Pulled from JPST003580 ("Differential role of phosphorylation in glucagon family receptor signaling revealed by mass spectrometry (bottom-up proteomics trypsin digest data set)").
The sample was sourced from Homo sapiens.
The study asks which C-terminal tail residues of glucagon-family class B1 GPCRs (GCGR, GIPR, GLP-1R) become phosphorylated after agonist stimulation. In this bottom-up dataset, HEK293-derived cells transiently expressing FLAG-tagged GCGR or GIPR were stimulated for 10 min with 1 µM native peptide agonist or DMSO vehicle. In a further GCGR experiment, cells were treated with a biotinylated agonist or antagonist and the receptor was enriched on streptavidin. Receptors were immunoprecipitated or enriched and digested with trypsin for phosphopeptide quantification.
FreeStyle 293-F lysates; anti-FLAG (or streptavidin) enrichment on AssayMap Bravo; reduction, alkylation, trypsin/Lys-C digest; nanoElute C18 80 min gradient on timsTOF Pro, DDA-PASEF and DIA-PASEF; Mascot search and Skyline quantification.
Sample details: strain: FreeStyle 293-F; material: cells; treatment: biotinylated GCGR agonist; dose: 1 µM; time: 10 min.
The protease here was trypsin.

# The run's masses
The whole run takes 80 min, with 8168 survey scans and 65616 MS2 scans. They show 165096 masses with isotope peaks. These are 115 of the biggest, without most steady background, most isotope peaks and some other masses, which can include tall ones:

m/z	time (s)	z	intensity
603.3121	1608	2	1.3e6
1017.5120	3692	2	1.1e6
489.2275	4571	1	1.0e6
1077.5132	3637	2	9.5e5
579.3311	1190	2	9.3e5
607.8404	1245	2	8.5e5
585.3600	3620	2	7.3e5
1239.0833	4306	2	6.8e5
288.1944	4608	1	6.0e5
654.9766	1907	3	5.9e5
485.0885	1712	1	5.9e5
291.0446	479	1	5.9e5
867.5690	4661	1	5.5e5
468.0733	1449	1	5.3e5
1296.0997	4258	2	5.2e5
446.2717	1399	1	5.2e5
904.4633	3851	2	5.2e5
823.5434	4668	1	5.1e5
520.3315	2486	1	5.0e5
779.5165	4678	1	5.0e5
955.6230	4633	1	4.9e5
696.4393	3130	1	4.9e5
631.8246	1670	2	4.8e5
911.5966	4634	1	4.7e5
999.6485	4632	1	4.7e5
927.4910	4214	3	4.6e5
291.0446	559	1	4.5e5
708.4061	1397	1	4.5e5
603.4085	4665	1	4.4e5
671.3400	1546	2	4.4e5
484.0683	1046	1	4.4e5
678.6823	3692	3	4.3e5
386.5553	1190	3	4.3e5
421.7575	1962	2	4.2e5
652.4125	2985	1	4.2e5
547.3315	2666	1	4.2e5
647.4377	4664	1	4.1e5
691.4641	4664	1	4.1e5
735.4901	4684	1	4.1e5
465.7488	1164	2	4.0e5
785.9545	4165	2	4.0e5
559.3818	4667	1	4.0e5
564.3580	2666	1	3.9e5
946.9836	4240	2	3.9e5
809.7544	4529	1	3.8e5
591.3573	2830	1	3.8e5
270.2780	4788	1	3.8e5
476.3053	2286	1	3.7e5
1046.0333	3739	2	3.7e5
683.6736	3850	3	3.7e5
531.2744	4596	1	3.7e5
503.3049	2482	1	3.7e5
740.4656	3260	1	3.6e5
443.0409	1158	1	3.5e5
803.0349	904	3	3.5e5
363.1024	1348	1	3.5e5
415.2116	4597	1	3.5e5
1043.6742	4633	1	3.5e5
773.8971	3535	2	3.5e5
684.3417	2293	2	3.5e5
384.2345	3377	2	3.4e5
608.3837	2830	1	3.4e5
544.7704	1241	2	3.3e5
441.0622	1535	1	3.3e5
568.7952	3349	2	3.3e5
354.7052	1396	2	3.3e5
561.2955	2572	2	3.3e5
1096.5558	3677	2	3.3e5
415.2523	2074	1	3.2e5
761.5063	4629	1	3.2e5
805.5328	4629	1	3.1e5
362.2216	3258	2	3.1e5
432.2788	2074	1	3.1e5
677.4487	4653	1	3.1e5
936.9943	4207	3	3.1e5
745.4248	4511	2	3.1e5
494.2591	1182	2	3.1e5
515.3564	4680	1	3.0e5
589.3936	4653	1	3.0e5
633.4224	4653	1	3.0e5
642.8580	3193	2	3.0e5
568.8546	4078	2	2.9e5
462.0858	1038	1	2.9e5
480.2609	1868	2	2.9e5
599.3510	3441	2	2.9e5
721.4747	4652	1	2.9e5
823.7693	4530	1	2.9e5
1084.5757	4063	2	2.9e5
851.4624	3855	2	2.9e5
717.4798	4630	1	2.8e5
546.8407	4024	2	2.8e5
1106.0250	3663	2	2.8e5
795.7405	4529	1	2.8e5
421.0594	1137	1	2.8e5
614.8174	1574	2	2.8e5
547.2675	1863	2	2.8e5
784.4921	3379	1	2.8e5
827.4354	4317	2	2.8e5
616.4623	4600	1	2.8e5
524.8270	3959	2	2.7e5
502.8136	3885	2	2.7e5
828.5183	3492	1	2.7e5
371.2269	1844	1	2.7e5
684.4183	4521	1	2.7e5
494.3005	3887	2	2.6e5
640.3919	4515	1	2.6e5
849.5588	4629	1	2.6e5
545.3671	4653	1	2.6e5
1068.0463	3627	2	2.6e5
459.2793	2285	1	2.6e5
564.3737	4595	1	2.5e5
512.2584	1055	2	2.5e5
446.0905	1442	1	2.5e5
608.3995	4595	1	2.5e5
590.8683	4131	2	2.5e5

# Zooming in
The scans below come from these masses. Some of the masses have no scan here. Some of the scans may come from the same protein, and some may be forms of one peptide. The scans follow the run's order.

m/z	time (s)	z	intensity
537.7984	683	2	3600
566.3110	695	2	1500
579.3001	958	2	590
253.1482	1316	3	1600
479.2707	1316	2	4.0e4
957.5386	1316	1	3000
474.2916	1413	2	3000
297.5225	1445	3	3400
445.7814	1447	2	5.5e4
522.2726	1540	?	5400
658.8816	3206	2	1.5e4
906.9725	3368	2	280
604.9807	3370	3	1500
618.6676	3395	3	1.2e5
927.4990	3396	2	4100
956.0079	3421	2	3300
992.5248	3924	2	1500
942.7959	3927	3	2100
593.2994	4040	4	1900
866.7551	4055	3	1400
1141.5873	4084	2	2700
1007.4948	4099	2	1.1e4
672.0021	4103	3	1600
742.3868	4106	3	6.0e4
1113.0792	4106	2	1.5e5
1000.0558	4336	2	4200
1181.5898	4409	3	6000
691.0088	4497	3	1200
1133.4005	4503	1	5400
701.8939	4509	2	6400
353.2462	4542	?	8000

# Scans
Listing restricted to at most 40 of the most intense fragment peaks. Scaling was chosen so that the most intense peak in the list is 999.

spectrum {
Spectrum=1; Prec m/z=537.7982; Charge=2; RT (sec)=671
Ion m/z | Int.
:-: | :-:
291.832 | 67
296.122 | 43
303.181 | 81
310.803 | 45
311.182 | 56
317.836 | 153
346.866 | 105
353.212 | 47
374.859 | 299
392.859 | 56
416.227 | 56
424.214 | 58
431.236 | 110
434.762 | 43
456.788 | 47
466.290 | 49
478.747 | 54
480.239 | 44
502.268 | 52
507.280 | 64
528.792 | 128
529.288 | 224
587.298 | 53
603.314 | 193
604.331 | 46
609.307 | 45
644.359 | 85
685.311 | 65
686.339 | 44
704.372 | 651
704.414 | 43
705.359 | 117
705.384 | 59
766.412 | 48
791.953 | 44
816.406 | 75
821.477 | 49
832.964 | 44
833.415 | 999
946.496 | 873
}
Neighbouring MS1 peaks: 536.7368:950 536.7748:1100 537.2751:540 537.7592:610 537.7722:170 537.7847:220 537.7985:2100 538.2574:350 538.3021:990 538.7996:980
Marked peaks: 303.181 [y2 +QR], 431.236 [y3 +Q], 502.268 [y4 +A], 603.314 [y5 +T], 704.372 [y6 +T], 833.415 [y7 +E], 946.496 [y8 +L], 644.359 [b6], 353.212 [b3-18], 528.792 [precursor-18^2], 529.288 [precursor-17^2]
Suggested sequence: KLETTAQQR
Reliability: almost certain

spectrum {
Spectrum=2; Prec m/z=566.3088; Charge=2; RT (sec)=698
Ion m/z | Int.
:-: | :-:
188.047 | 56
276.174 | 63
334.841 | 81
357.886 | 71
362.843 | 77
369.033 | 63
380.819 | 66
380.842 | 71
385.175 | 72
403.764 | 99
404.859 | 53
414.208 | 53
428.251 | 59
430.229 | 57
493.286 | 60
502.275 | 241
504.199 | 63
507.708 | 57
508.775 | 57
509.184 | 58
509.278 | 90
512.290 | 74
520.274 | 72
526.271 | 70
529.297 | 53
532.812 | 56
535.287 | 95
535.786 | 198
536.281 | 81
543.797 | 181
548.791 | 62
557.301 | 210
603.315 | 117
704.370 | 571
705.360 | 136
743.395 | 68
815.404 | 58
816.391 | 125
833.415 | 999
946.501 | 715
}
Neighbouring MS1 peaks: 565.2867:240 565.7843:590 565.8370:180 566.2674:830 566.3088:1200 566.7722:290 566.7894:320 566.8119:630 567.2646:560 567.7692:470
Compared with scan 1, the neutral mass is about 57.02 Da heavier. Recurring here: scan 1's y4, y5, y6, y7 and y8.
Marked peaks: 502.275 [y4], 603.315 [y5 +T], 704.370 [y6 +T], 833.415 [y7 +E], 946.501 [y8 +L], 428.251 [b3 +(+57.02)-KLE], 529.297 [b4 +T], 414.208 [y3-17], 815.404 [y7-18], 816.391 [y7-17], 557.301 [precursor-18^2]
Suggested sequence: (+57.02)-KLETTAQQR
Reliability: highly likely

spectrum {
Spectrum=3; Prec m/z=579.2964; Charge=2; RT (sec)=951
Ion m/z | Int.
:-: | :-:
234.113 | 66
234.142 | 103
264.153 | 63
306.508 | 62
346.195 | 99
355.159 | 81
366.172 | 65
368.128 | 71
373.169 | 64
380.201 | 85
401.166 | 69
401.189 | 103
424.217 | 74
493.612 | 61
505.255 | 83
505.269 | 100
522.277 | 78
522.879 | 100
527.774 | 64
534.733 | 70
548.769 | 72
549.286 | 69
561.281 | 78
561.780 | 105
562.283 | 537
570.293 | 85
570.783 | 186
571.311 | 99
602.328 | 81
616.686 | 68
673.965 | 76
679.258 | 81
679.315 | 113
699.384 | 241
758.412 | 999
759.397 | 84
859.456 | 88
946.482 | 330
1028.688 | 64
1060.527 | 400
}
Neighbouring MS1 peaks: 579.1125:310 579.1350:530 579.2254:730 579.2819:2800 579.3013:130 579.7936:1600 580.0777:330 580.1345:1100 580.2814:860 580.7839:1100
Marked peaks: 234.142 [y2 +SK], 505.255 [y5 +PSS], 562.283 [y6 +G], 758.412 [y8 +PV], 859.456 [y9 +T], 946.482 [y10 +S], 1060.527 [y11 +N], 570.293 [precursor-18^2], 570.783 [precursor-17^2]
Suggested sequence: PNSTPVGPSSSK
Reliability: almost certain

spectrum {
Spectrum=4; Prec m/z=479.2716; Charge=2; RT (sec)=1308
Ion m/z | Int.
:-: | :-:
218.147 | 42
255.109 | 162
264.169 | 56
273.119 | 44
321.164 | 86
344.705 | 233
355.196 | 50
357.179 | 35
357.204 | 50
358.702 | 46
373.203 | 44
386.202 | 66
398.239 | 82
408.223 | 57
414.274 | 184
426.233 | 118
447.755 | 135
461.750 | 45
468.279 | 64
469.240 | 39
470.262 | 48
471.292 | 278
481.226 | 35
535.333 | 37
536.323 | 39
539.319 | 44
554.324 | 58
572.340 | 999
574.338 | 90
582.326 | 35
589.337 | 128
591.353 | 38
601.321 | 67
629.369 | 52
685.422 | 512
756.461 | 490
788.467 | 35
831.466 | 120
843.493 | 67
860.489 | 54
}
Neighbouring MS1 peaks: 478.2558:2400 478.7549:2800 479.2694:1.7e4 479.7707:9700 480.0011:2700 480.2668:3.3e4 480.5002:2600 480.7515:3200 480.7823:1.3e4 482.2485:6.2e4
Marked peaks: 218.147 [y2 +AK], 414.274 [y4 +PV], 471.292 [y5 +G], 572.340 [y6 +T], 685.422 [y7 +I], 756.461 [y8 +A], 843.493 [y9 +S], 273.119 [b3 +(+57.02)-GSA], 386.202 [b4 +I], 554.324 [y6-18], 255.109 [b3-18], 469.240 [b5-18], 470.262 [precursor-18^2], 355.196 [internal TGPV]
Suggested sequence: (+57.02)-GSAITGPVAK
Reliability: highly likely

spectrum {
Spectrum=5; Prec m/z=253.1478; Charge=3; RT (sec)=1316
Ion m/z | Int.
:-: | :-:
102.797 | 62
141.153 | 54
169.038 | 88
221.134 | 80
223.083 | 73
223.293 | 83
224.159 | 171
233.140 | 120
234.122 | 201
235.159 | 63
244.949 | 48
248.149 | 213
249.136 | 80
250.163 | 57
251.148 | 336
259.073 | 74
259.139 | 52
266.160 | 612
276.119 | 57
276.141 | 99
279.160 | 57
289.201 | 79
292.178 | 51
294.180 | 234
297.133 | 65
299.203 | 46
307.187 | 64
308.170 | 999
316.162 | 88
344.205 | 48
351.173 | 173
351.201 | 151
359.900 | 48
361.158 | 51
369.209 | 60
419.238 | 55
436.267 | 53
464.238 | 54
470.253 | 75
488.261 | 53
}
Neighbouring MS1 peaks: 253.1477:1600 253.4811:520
Marked peaks: 294.180 [y2 +FK], 351.201 [y3 +G], 251.148 [b2 +IH], 308.170 [b3 +G], 233.140 [b2-18]
Suggested sequence: IHGVGFK
Reliability: more likely than not

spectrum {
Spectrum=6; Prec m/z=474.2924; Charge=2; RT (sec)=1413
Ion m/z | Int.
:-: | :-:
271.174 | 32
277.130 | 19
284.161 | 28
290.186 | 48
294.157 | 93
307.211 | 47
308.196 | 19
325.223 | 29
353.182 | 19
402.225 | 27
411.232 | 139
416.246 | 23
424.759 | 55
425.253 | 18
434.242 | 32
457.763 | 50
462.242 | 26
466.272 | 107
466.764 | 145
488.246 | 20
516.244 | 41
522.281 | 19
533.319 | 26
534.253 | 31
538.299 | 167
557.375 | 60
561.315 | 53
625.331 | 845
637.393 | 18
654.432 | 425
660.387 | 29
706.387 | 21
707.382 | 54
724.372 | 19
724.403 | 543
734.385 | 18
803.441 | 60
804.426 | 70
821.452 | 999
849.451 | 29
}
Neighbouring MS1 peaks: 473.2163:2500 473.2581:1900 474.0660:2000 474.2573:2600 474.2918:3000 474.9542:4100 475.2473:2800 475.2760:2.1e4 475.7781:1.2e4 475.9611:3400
Marked peaks: 557.375 [y5], 654.432 [y6 +P], 424.759 [y7^2 +H(+57.02)], 294.157 [b2 +VH(+57.02)], 462.242 [b4 +PA], 561.315 [b5 +V], 660.387 [b6 +V], 271.174 [y2-17], 416.246 [y7-17^2], 533.319 [a5]
Suggested sequence: VH(+57.02)PAVVIR
Reliability: more likely than not

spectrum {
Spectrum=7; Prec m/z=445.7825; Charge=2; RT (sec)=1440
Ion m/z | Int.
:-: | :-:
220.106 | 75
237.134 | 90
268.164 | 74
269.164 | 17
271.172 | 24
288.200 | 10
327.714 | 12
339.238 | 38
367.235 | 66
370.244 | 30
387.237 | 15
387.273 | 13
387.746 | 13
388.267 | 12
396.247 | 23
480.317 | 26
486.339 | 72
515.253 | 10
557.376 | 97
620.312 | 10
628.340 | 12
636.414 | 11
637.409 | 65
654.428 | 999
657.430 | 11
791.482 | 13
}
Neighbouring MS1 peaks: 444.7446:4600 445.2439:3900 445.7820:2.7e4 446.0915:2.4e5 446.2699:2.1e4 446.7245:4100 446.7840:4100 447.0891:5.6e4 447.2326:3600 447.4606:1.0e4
Marked peaks: 288.200 [y2 +IR], 387.273 [y3 +V], 486.339 [y4 +V], 557.376 [y5 +A], 654.428 [y6 +P], 327.714 [y6^2], 791.482 [y7 +H], 396.247 [y7^2], 237.134 [b2 +VH], 271.172 [y2-17], 370.244 [y3-17], 637.409 [y6-17], 268.164 [internal PAV], 367.235 [internal PAVV], 480.317 [internal PAVVI]
Suggested sequence: VHPAVVIR
Reliability: almost certain

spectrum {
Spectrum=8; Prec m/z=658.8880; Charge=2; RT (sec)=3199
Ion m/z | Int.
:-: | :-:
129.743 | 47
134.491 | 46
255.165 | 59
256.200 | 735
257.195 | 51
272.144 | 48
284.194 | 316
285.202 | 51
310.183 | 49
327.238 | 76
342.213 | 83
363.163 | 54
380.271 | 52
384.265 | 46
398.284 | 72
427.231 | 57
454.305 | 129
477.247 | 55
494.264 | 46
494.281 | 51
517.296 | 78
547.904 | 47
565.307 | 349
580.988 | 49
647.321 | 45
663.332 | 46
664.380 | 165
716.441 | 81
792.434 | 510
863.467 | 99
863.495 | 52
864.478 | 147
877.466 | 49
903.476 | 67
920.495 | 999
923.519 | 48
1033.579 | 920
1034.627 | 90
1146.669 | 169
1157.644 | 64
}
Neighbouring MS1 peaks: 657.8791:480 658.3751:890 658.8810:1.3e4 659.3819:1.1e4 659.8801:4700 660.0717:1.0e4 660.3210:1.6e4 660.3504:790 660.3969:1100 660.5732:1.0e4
Marked peaks: 494.264 [y4], 565.307 [y5 +A], 664.380 [y6 +V], 792.434 [y8 +GA], 863.467 [y9 +A], 920.495 [y10 +G], 1033.579 [y11 +L], 517.296 [y11^2], 1146.669 [y12 +L], 284.194 [b2 +(+57.02)-LL], 454.305 [b4 +LG], 477.247 [y4-17], 903.476 [y10-17], 256.200 [a2]
Suggested sequence: (+57.02)-LLLGAGAVAYGVR
Reliability: highly likely

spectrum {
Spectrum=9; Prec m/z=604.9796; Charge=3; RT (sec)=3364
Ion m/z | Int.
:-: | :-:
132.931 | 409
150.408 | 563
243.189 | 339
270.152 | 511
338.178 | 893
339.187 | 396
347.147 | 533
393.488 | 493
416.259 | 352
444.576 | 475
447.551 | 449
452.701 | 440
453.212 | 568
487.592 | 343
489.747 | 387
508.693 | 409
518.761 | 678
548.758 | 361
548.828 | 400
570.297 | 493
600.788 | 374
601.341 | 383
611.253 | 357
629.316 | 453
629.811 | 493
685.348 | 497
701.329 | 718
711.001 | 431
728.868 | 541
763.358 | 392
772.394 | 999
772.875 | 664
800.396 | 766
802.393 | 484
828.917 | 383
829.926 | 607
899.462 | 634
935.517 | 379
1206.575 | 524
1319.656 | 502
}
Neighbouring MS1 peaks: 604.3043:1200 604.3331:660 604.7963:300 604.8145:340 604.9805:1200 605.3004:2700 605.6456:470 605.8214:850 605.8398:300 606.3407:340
Marked peaks: 338.178 [y2 +YR], 453.212 [y3 +D], 701.329 [y5 +TF], 800.396 [y6 +V], 899.462 [y7 +V], 518.761 [y8^2 +H], 685.348 [y11^2 +LGY], 728.868 [y12^2 +S], 772.394 [y13^2 +S], 828.917 [y14^2 +L]
Suggested sequence: (+57.02)-VLSSLGYHVVTFDYR
Reliability: highly likely

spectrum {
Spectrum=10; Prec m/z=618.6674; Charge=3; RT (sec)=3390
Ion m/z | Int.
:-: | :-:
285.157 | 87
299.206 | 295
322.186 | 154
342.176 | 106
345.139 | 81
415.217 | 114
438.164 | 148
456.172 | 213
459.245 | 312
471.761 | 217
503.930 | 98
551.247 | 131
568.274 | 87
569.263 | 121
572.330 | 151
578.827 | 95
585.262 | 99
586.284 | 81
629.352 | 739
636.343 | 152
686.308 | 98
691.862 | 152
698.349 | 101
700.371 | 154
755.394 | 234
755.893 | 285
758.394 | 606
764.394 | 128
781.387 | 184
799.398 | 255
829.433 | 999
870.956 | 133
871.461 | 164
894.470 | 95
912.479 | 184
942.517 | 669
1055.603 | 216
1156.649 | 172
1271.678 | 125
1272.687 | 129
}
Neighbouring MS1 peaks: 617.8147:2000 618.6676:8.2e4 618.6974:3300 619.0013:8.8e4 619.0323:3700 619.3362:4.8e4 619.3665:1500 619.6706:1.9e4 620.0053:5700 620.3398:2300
Marked peaks: 322.186 [y2 +FR], 459.245 [y3 +H], 572.330 [y4 +L], 629.352 [y5 +G], 758.394 [y6 +E], 829.433 [y7 +A], 415.217 [y7^2], 942.517 [y8 +L], 471.761 [y8^2], 1055.603 [y9 +I], 1156.649 [y10 +T], 578.827 [y10^2], 1271.678 [y11 +D], 636.343 [y11^2], 700.371 [y12^2 +Q], 764.394 [y13^2 +Q], 870.956 [y16^2 +GGV], 698.349 [b7], 799.398 [b8 +T], 912.479 [b9 +I], 691.862 [y12-17^2], 755.394 [y13-18^2], 755.893 [y13-17^2], 781.387 [b8-18], 894.470 [b9-18], 285.157 [internal GVQ], 342.176 [internal GGVQ], 345.139 [internal QDT], 871.461 [y16^2 13C], 1272.687 [y11 13C]
Suggested sequence: IGGVQQDTILAEGLHFR
Reliability: almost certain

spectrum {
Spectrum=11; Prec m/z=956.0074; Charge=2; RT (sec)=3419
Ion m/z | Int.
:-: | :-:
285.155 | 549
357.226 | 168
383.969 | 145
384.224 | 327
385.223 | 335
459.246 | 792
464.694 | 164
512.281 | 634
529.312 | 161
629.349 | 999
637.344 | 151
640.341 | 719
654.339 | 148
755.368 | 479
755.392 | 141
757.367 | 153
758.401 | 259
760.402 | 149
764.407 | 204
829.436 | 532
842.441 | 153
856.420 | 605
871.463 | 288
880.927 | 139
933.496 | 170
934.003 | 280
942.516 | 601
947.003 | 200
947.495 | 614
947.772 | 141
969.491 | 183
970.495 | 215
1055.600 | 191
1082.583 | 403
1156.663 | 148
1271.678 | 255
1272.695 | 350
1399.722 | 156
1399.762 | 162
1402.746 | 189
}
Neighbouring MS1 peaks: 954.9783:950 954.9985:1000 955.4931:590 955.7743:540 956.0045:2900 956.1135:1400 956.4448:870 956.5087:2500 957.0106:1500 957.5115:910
Relative to scan 10, this peptide measures about 57.02 Da heavier. The peaks in common include scan 10's y5, y6, y7, y8, y9, y10, y11 and y13^2. Moved by the same mass: scan 10's b7 to 755.368, b8 to 856.420, b9 to 969.491.
Marked peaks: 459.246 [y3 +HFR], 629.349 [y5 +GL], 758.401 [y6 +E], 829.436 [y7 +A], 942.516 [y8 +L], 1055.600 [y9 +I], 1156.663 [y10 +T], 1271.678 [y11 +D], 1399.722 [y12 +Q], 764.407 [y13^2 +Q], 842.441 [y15^2 +GV], 285.155 [b3 +(+57.02)-IGG], 384.224 [b4 +V], 512.281 [b5 +Q], 640.341 [b6 +Q], 755.368 [b7 +D], 856.420 [b8 +T], 969.491 [b9 +I], 1082.583 [b10 +L], 755.392 [y13-18^2], 947.003 [precursor-18^2], 947.495 [precursor-17^2], 970.495 [b9 13C]
Suggested sequence: (+57.02)-IGGVQQDTILAEGLHFR
Reliability: more likely than not

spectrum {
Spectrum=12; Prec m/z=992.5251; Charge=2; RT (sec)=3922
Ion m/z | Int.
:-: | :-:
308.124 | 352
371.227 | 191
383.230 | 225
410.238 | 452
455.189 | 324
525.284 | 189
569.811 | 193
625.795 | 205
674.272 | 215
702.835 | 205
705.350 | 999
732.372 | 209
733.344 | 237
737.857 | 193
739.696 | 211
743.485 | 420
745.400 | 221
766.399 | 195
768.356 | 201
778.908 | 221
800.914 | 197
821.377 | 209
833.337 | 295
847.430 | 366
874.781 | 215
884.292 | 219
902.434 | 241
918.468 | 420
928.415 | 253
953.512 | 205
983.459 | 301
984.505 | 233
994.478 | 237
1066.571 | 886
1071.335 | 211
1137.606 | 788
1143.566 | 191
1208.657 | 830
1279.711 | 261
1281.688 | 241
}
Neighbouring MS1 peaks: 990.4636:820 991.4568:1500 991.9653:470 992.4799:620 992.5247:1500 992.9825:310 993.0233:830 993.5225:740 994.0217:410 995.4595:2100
Marked peaks: 743.485 [y7], 1066.571 [y9 +YC(+57.02)], 1137.606 [y10 +A], 1208.657 [y11 +A], 778.908 [y14^2 +NYA], 705.350 [b6], 847.430 [b8 +AA], 918.468 [b9 +A], 525.284 [y9-17^2], 410.238 [b4-18]
Suggested sequence: (+57.02)-VGLTNYAAAYC(+57.02)TGLLLAR
Reliability: less likely

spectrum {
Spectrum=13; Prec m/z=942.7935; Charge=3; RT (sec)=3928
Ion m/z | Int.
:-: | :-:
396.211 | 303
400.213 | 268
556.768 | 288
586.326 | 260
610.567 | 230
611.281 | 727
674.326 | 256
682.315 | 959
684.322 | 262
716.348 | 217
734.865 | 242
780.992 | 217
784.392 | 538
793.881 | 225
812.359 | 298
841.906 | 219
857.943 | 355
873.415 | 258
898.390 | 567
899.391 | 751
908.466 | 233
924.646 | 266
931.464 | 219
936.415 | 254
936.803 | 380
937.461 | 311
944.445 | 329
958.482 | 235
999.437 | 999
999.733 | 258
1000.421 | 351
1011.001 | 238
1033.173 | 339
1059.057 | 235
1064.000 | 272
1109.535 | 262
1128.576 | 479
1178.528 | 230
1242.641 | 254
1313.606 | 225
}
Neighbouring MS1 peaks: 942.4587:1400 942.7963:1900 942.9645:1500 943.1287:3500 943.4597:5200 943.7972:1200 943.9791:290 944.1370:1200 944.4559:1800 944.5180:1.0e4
Marked peaks: 611.281 [y5], 682.315 [y6 +A], 898.390 [y8 +SE], 999.437 [y9 +T], 556.768 [y10^2 +L], 716.348 [b6], 1128.576 [b9 +ILE(+57.02)], 1242.641 [b10 +N], 784.392 [b13^2 +PDL], 857.943 [b14^2 +F], 936.803 [precursor-18^3], 586.326 [internal PDLFL]
Suggested sequence: KLSEEEILE(+57.02)NPDLFLTSEATDYGR
Reliability: less likely
Other possibilities: (+57.02)-KLSEEEILENPDLFLTSEATDYGR (less likely)

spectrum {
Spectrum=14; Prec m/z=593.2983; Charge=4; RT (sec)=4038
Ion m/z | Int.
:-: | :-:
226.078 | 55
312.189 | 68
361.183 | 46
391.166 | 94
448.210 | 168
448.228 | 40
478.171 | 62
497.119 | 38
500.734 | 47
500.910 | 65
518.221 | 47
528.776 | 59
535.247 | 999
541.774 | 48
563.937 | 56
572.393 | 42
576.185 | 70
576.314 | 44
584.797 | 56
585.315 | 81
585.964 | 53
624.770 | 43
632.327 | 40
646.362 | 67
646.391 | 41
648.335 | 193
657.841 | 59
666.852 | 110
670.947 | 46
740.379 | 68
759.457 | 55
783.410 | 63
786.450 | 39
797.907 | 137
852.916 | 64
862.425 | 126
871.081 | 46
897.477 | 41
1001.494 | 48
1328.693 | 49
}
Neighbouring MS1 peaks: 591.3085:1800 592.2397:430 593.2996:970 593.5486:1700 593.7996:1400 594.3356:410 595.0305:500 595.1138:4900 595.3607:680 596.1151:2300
Marked peaks: 361.183 [y3 +EGR], 448.210 [y4 +S], 535.247 [y5 +S], 648.335 [y6 +L], 528.776 [b9^2], 585.315 [b10^2 +L], 666.852 [b11^2 +Y], 740.379 [b12^2 +F], 518.221 [y5-17], 576.314 [b10-18^2], 657.841 [b11-18^2], 852.916 [b14-18^2]
Suggested sequence: EHPSLELLHLYFNELSSEGR
Reliability: highly likely

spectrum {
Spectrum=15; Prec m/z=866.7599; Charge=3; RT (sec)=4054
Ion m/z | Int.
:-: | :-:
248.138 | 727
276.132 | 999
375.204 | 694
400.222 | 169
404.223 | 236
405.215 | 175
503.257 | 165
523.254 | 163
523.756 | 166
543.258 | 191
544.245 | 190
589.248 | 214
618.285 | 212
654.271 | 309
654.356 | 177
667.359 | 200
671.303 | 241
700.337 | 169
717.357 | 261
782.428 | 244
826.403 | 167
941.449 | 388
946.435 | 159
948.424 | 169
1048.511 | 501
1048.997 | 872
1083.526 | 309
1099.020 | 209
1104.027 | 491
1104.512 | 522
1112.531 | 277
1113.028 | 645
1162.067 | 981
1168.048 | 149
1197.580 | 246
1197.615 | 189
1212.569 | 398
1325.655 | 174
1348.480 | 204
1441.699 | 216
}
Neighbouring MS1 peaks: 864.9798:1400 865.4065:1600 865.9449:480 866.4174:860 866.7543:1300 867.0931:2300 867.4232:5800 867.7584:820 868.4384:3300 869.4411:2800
Marked peaks: 654.356 [y5], 782.428 [y6 +Q], 1083.526 [y8 +WD], 1212.569 [y9 +E], 1325.655 [y10 +L], 941.449 [y15^2], 1048.511 [y17^2 +DV], 1112.531 [y18^2 +Q], 1162.067 [y19^2 +V], 1197.580 [y20^2 +A], 276.132 [b2 +(+57.02)-FA], 375.204 [b3 +V], 503.257 [b4 +Q], 618.285 [b5 +D], 717.357 [b6 +V], 946.435 [b8 +ND], 1104.027 [y18-17^2], 700.337 [b6-17], 248.138 [a2], 544.245 [internal DLEW], 1113.028 [y18^2 13C]
Suggested sequence: (+57.02)-FAVQDVNDVLDLEWDQHLEQK
Reliability: highly likely

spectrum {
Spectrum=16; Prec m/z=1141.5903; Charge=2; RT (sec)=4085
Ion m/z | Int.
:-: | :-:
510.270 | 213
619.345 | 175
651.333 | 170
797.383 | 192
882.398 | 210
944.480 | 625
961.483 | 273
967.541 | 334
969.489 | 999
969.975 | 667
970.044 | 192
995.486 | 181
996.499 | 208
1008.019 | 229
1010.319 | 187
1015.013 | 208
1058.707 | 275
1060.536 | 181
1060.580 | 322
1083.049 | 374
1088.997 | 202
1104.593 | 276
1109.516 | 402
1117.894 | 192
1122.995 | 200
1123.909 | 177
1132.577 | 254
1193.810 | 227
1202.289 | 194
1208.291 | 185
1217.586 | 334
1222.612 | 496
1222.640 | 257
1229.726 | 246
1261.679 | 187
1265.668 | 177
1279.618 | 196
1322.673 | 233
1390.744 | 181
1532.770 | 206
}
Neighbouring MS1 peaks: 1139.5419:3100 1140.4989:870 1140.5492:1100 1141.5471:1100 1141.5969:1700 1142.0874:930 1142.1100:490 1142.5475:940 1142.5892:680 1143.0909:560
Marked peaks: 510.270 [y4], 882.398 [y7 +QDE], 995.486 [y8 +L], 1109.516 [y9 +N], 1222.612 [y10 +L], 619.345 [b5], 961.483 [b8 +DNL], 1060.580 [b9 +V], 944.480 [b8-17], 1132.577 [precursor-18^2]
Suggested sequence: (+57.02)-IYLTADNLVLNLQDESFTR
Reliability: less likely

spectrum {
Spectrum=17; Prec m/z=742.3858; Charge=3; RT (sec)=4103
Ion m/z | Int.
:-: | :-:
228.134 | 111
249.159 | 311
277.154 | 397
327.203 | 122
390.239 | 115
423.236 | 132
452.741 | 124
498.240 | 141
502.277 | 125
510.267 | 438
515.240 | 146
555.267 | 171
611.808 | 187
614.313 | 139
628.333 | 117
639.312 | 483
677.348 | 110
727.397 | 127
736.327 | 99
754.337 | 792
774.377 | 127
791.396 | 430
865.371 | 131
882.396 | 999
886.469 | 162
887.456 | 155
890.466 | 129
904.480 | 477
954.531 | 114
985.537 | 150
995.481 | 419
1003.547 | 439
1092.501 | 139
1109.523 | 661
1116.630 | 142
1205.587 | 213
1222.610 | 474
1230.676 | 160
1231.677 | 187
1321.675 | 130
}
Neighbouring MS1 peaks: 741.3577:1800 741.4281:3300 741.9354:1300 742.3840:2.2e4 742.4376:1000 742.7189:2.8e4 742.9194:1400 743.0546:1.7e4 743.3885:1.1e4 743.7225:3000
Marked peaks: 423.236 [y3 +FTR], 510.267 [y4 +S], 639.312 [y5 +E], 754.337 [y6 +D], 882.396 [y7 +Q], 995.481 [y8 +L], 498.240 [y8^2], 1109.523 [y9 +N], 555.267 [y9^2], 1222.610 [y10 +L], 611.808 [y10^2], 1321.675 [y11 +V], 277.154 [b2 +IY], 390.239 [b3 +L], 677.348 [b6 +TAD], 791.396 [b7 +N], 904.480 [b8 +L], 1003.547 [b9 +V], 1116.630 [b10 +L], 1230.676 [b11 +N], 736.327 [y6-18], 865.371 [y7-17], 1092.501 [y9-17], 1205.587 [y10-17], 886.469 [b8-18], 887.456 [b8-17], 985.537 [b9-18], 249.159 [a2], 228.134 [internal NL], 327.203 [internal NLV], 1231.677 [b11 13C]
Suggested sequence: IYLTADNLVLNLQDESFTR
Reliability: almost certain

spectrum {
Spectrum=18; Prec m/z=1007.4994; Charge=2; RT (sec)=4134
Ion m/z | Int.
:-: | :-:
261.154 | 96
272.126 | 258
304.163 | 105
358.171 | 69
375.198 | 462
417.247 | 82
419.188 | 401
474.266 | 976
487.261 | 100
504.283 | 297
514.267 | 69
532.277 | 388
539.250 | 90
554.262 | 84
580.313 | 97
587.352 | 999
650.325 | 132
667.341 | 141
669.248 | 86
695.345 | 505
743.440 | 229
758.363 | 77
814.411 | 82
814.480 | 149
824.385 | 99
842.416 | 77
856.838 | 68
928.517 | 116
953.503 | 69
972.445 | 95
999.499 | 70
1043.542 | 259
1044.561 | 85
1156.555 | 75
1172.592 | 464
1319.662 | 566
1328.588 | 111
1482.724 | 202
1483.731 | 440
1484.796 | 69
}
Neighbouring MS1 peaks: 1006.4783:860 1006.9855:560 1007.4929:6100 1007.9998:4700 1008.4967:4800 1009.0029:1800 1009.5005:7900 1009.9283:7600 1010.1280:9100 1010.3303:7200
Marked peaks: 261.154 [y2 +NK], 375.198 [y3 +N], 474.266 [y4 +V], 587.352 [y5 +I], 743.440 [y7 +GV], 814.480 [y8 +A], 928.517 [y9 +N], 1043.542 [y10 +D], 1172.592 [y11 +E], 1319.662 [y12 +F], 1482.724 [y13 +Y], 272.126 [b3 +DGV], 419.188 [b4 +F], 532.277 [b5 +L], 695.345 [b6 +Y], 842.416 [b7 +F], 1328.588 [b12], 358.171 [y3-17], 514.267 [b5-18], 824.385 [b7-18], 504.283 [a5], 667.341 [a6], 814.411 [a7], 417.247 [internal GVFL]
Suggested sequence: DGVFLYFEDNAGVIVNNK
Reliability: almost certain

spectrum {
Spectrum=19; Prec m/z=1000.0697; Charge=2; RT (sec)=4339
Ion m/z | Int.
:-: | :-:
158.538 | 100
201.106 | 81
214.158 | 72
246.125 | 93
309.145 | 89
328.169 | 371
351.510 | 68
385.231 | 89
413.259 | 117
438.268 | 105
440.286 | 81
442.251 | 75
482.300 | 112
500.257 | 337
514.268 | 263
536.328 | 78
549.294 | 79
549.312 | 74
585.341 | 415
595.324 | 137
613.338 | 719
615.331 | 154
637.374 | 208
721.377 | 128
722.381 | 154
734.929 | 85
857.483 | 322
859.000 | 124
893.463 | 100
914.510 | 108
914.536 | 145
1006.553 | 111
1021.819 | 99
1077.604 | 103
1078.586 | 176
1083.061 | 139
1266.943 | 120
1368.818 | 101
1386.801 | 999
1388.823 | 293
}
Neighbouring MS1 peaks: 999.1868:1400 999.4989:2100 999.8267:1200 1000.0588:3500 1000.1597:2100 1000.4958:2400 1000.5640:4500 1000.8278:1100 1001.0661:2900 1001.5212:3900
Marked peaks: 549.294 [y5], 721.377 [y7 +TA], 893.463 [y9 +TA], 1006.553 [y10 +L], 1077.604 [y11 +A], 1386.801 [y14 +PIV], 857.483 [y17^2 +PMV], 514.268 [b5], 613.338 [b6 +V], 734.929 [y15-17^2], 595.324 [b6-18], 585.341 [a6], 328.169 [internal PMV], 637.374 [internal PMVPIV]
Suggested sequence: TALPMVPIVALTATASSSIR
Reliability: highly likely

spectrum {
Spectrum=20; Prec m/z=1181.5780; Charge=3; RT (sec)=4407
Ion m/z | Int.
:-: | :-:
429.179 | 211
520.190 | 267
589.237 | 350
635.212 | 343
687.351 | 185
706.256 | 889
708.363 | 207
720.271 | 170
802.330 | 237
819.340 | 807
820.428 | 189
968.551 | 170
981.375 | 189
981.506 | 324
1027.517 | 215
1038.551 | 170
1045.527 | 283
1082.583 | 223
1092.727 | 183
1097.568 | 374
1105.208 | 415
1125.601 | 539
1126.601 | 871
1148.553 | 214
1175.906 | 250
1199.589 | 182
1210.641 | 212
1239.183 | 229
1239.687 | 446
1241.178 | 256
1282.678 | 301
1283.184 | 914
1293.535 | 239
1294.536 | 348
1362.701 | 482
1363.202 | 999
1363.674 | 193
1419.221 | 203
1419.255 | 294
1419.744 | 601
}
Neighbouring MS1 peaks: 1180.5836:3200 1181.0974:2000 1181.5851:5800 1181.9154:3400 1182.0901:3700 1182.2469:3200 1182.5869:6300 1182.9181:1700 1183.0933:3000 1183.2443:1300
Marked peaks: 1097.568 [y10], 1210.641 [y11 +L], 1125.601 [y21^2], 1239.183 [y23^2 +NL], 1282.678 [y24^2 +S], 1362.701 [y25^2 +C(+57.02)], 1419.255 [y26^2 +L], 1148.553 [y31^3], 520.190 [b4], 635.212 [b5 +D], 706.256 [b6 +A], 819.340 [b7 +L], 1293.535 [b11], 1175.906 [precursor-17^3], 1239.687 [y23^2 13C], 1294.536 [b11 13C], 1363.202 [y25^2 13C]
Suggested sequence: VMC(+57.02)EDALC(+57.02)SNLSVENAAEILILADLHSADQLK
Reliability: highly likely

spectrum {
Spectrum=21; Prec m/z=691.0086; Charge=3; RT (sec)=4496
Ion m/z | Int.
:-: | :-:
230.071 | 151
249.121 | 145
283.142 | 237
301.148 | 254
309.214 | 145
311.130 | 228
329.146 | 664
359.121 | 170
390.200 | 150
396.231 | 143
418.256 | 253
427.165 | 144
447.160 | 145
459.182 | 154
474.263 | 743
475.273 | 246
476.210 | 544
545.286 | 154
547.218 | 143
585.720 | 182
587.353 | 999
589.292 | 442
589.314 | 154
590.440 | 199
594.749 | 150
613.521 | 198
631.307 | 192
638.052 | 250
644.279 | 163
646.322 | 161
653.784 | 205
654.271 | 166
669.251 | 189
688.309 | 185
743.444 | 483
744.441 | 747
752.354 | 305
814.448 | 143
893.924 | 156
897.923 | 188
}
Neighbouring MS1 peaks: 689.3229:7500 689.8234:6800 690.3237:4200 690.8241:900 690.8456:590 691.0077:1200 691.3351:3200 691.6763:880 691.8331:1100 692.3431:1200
Marked peaks: 474.263 [y4], 587.353 [y5 +I], 743.444 [y7 +GV], 230.071 [b2 +(+57.02)-DG], 329.146 [b3 +V], 476.210 [b4 +F], 589.292 [b5 +L], 752.354 [b6 +Y], 311.130 [b3-18], 301.148 [a3]
Suggested sequence: (+57.02)-DGVFLYFEDNAGVIVNNK
Reliability: about even

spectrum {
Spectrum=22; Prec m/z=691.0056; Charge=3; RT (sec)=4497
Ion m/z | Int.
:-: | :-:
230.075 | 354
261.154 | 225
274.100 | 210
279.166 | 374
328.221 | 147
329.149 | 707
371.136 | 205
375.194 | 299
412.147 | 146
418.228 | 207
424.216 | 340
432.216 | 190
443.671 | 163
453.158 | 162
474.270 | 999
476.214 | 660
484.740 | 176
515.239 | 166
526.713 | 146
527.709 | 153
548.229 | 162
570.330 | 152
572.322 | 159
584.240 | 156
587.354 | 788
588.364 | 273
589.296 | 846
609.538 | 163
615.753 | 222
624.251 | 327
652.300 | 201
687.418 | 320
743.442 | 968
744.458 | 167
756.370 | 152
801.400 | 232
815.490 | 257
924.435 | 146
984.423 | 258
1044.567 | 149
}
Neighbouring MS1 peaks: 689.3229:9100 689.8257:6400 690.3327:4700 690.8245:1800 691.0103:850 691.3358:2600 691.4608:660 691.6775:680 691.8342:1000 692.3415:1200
Compared with scan 18, this peptide measures about 57.01 Da heavier. Shared peaks include scan 18's y2, y3, y4, y5 and y7. Shifted by that mass: scan 18's b5 to 589.296.
Marked peaks: 261.154 [y2 +NK], 375.194 [y3 +N], 474.270 [y4 +V], 587.354 [y5 +I], 743.442 [y7 +GV], 230.075 [b2 +(+57.02)-DG], 329.149 [b3 +V], 476.214 [b4 +F], 589.296 [b5 +L], 570.330 [y5-17]
Suggested sequence: (+57.02)-DGVFLYFEDNAGVIVNNK
Reliability: more likely than not

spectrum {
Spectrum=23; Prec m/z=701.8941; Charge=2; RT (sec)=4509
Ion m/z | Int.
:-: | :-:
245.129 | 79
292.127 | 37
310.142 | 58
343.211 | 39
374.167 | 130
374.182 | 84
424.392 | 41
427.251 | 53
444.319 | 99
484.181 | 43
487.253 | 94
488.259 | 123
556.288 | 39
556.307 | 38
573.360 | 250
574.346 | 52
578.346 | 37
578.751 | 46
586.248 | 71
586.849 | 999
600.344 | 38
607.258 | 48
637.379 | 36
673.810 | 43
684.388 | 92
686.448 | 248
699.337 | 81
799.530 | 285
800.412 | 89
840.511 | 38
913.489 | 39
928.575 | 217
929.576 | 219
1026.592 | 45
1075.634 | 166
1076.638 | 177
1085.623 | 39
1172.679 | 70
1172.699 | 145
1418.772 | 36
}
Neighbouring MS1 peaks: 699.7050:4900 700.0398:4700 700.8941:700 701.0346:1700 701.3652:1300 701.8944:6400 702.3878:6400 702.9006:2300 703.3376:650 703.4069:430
Marked peaks: 444.319 [y4], 573.360 [y5 +E], 686.448 [y6 +I], 799.530 [y7 +L], 928.575 [y8 +E], 1075.634 [y9 +F], 1172.699 [y10 +P], 586.849 [y10^2], 637.379 [y11^2 +T], 578.346 [y10-17^2], 310.142 [b3-18], 586.248 [b5-18], 699.337 [b6-18], 245.129 [internal PF], 487.253 [internal PFEL], 600.344 [internal PFELI], 929.576 [y8 13C], 1076.638 [y9 13C]
Suggested sequence: ETPFELIEALLK
Reliability: almost certain

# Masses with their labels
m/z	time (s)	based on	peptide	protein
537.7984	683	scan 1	KLETTAQQR	WRN
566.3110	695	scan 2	(+57.02)-KLETTAQQR	WRN
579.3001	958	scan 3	PNSTPVGPSSSK	CEP85
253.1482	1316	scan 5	IHGVGFK (uncertain)	RPL31, if the peptide is right
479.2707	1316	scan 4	(+57.02)-GSAITGPVAK	RPL23
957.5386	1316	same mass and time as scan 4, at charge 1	(+57.02)-GSAITGPVAK	RPL23
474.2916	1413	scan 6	VH(+57.02)PAVVIR (uncertain)	RPL23, if the peptide is right
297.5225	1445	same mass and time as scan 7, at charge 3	VHPAVVIR	RPL23
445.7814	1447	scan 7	VHPAVVIR	RPL23
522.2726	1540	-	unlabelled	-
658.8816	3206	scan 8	(+57.02)-LLLGAGAVAYGVR	PHB2
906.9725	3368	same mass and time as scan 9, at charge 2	(+57.02)-VLSSLGYHVVTFDYR	ABHD12
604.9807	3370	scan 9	(+57.02)-VLSSLGYHVVTFDYR	ABHD12
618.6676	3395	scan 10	IGGVQQDTILAEGLHFR	PHB2
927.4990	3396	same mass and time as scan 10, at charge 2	IGGVQQDTILAEGLHFR	PHB2
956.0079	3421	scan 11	(+57.02)-IGGVQQDTILAEGLHFR (uncertain)	PHB2, if the peptide is right
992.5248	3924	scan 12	(+57.02)-VGLTNYAAAYC(+57.02)TGLLLAR (only a guess)	RPL5, if the peptide is right
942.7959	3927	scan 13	KLSEEEILE(+57.02)NPDLFLTSEATDYGR (only a guess)	RCN2, if the peptide is right
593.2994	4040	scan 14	EHPSLELLHLYFNELSSEGR	NLRX1
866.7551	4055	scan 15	(+57.02)-FAVQDVNDVLDLEWDQHLEQK	NUP214
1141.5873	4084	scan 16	(+57.02)-IYLTADNLVLNLQDESFTR (only a guess)	PHB2, if the peptide is right
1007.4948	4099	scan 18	DGVFLYFEDNAGVIVNNK	RPL23
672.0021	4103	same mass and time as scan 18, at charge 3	DGVFLYFEDNAGVIVNNK	RPL23
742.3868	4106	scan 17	IYLTADNLVLNLQDESFTR	PHB2
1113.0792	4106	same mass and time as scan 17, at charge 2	IYLTADNLVLNLQDESFTR	PHB2
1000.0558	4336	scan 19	TALPMVPIVALTATASSSIR	WRN
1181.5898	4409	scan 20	VMC(+57.02)EDALC(+57.02)SNLSVENAAEILILADLHSADQLK	SPOP
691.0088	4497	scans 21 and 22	(+57.02)-DGVFLYFEDNAGVIVNNK (uncertain)	RPL23, if the peptide is right
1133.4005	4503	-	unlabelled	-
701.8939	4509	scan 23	ETPFELIEALLK	DHX9
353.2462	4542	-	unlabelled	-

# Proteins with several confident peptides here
- Scans 1, 2 and 19: 2 peptides of Bifunctional 3'-5' exonuclease/ATP-dependent helicase WRN (WRN, Q14191). These scans cover residues 5-13 and 692-711 of its 1432 residues.
- Scans 4, 7 and 18: 3 peptides of Large ribosomal subunit protein uL14 (RPL23, P62829). These scans cover residues 76-83, 92-109 and 114-123 of its 140 residues. Scans 6, 21 and 22 may belong here too.
- Scans 8, 10 and 17: 3 peptides of Prohibitin-2 (PHB2, Q99623). These scans cover residues 25-37, 55-71 and 271-289 of its 299 residues. Scans 11 and 16 may belong here too.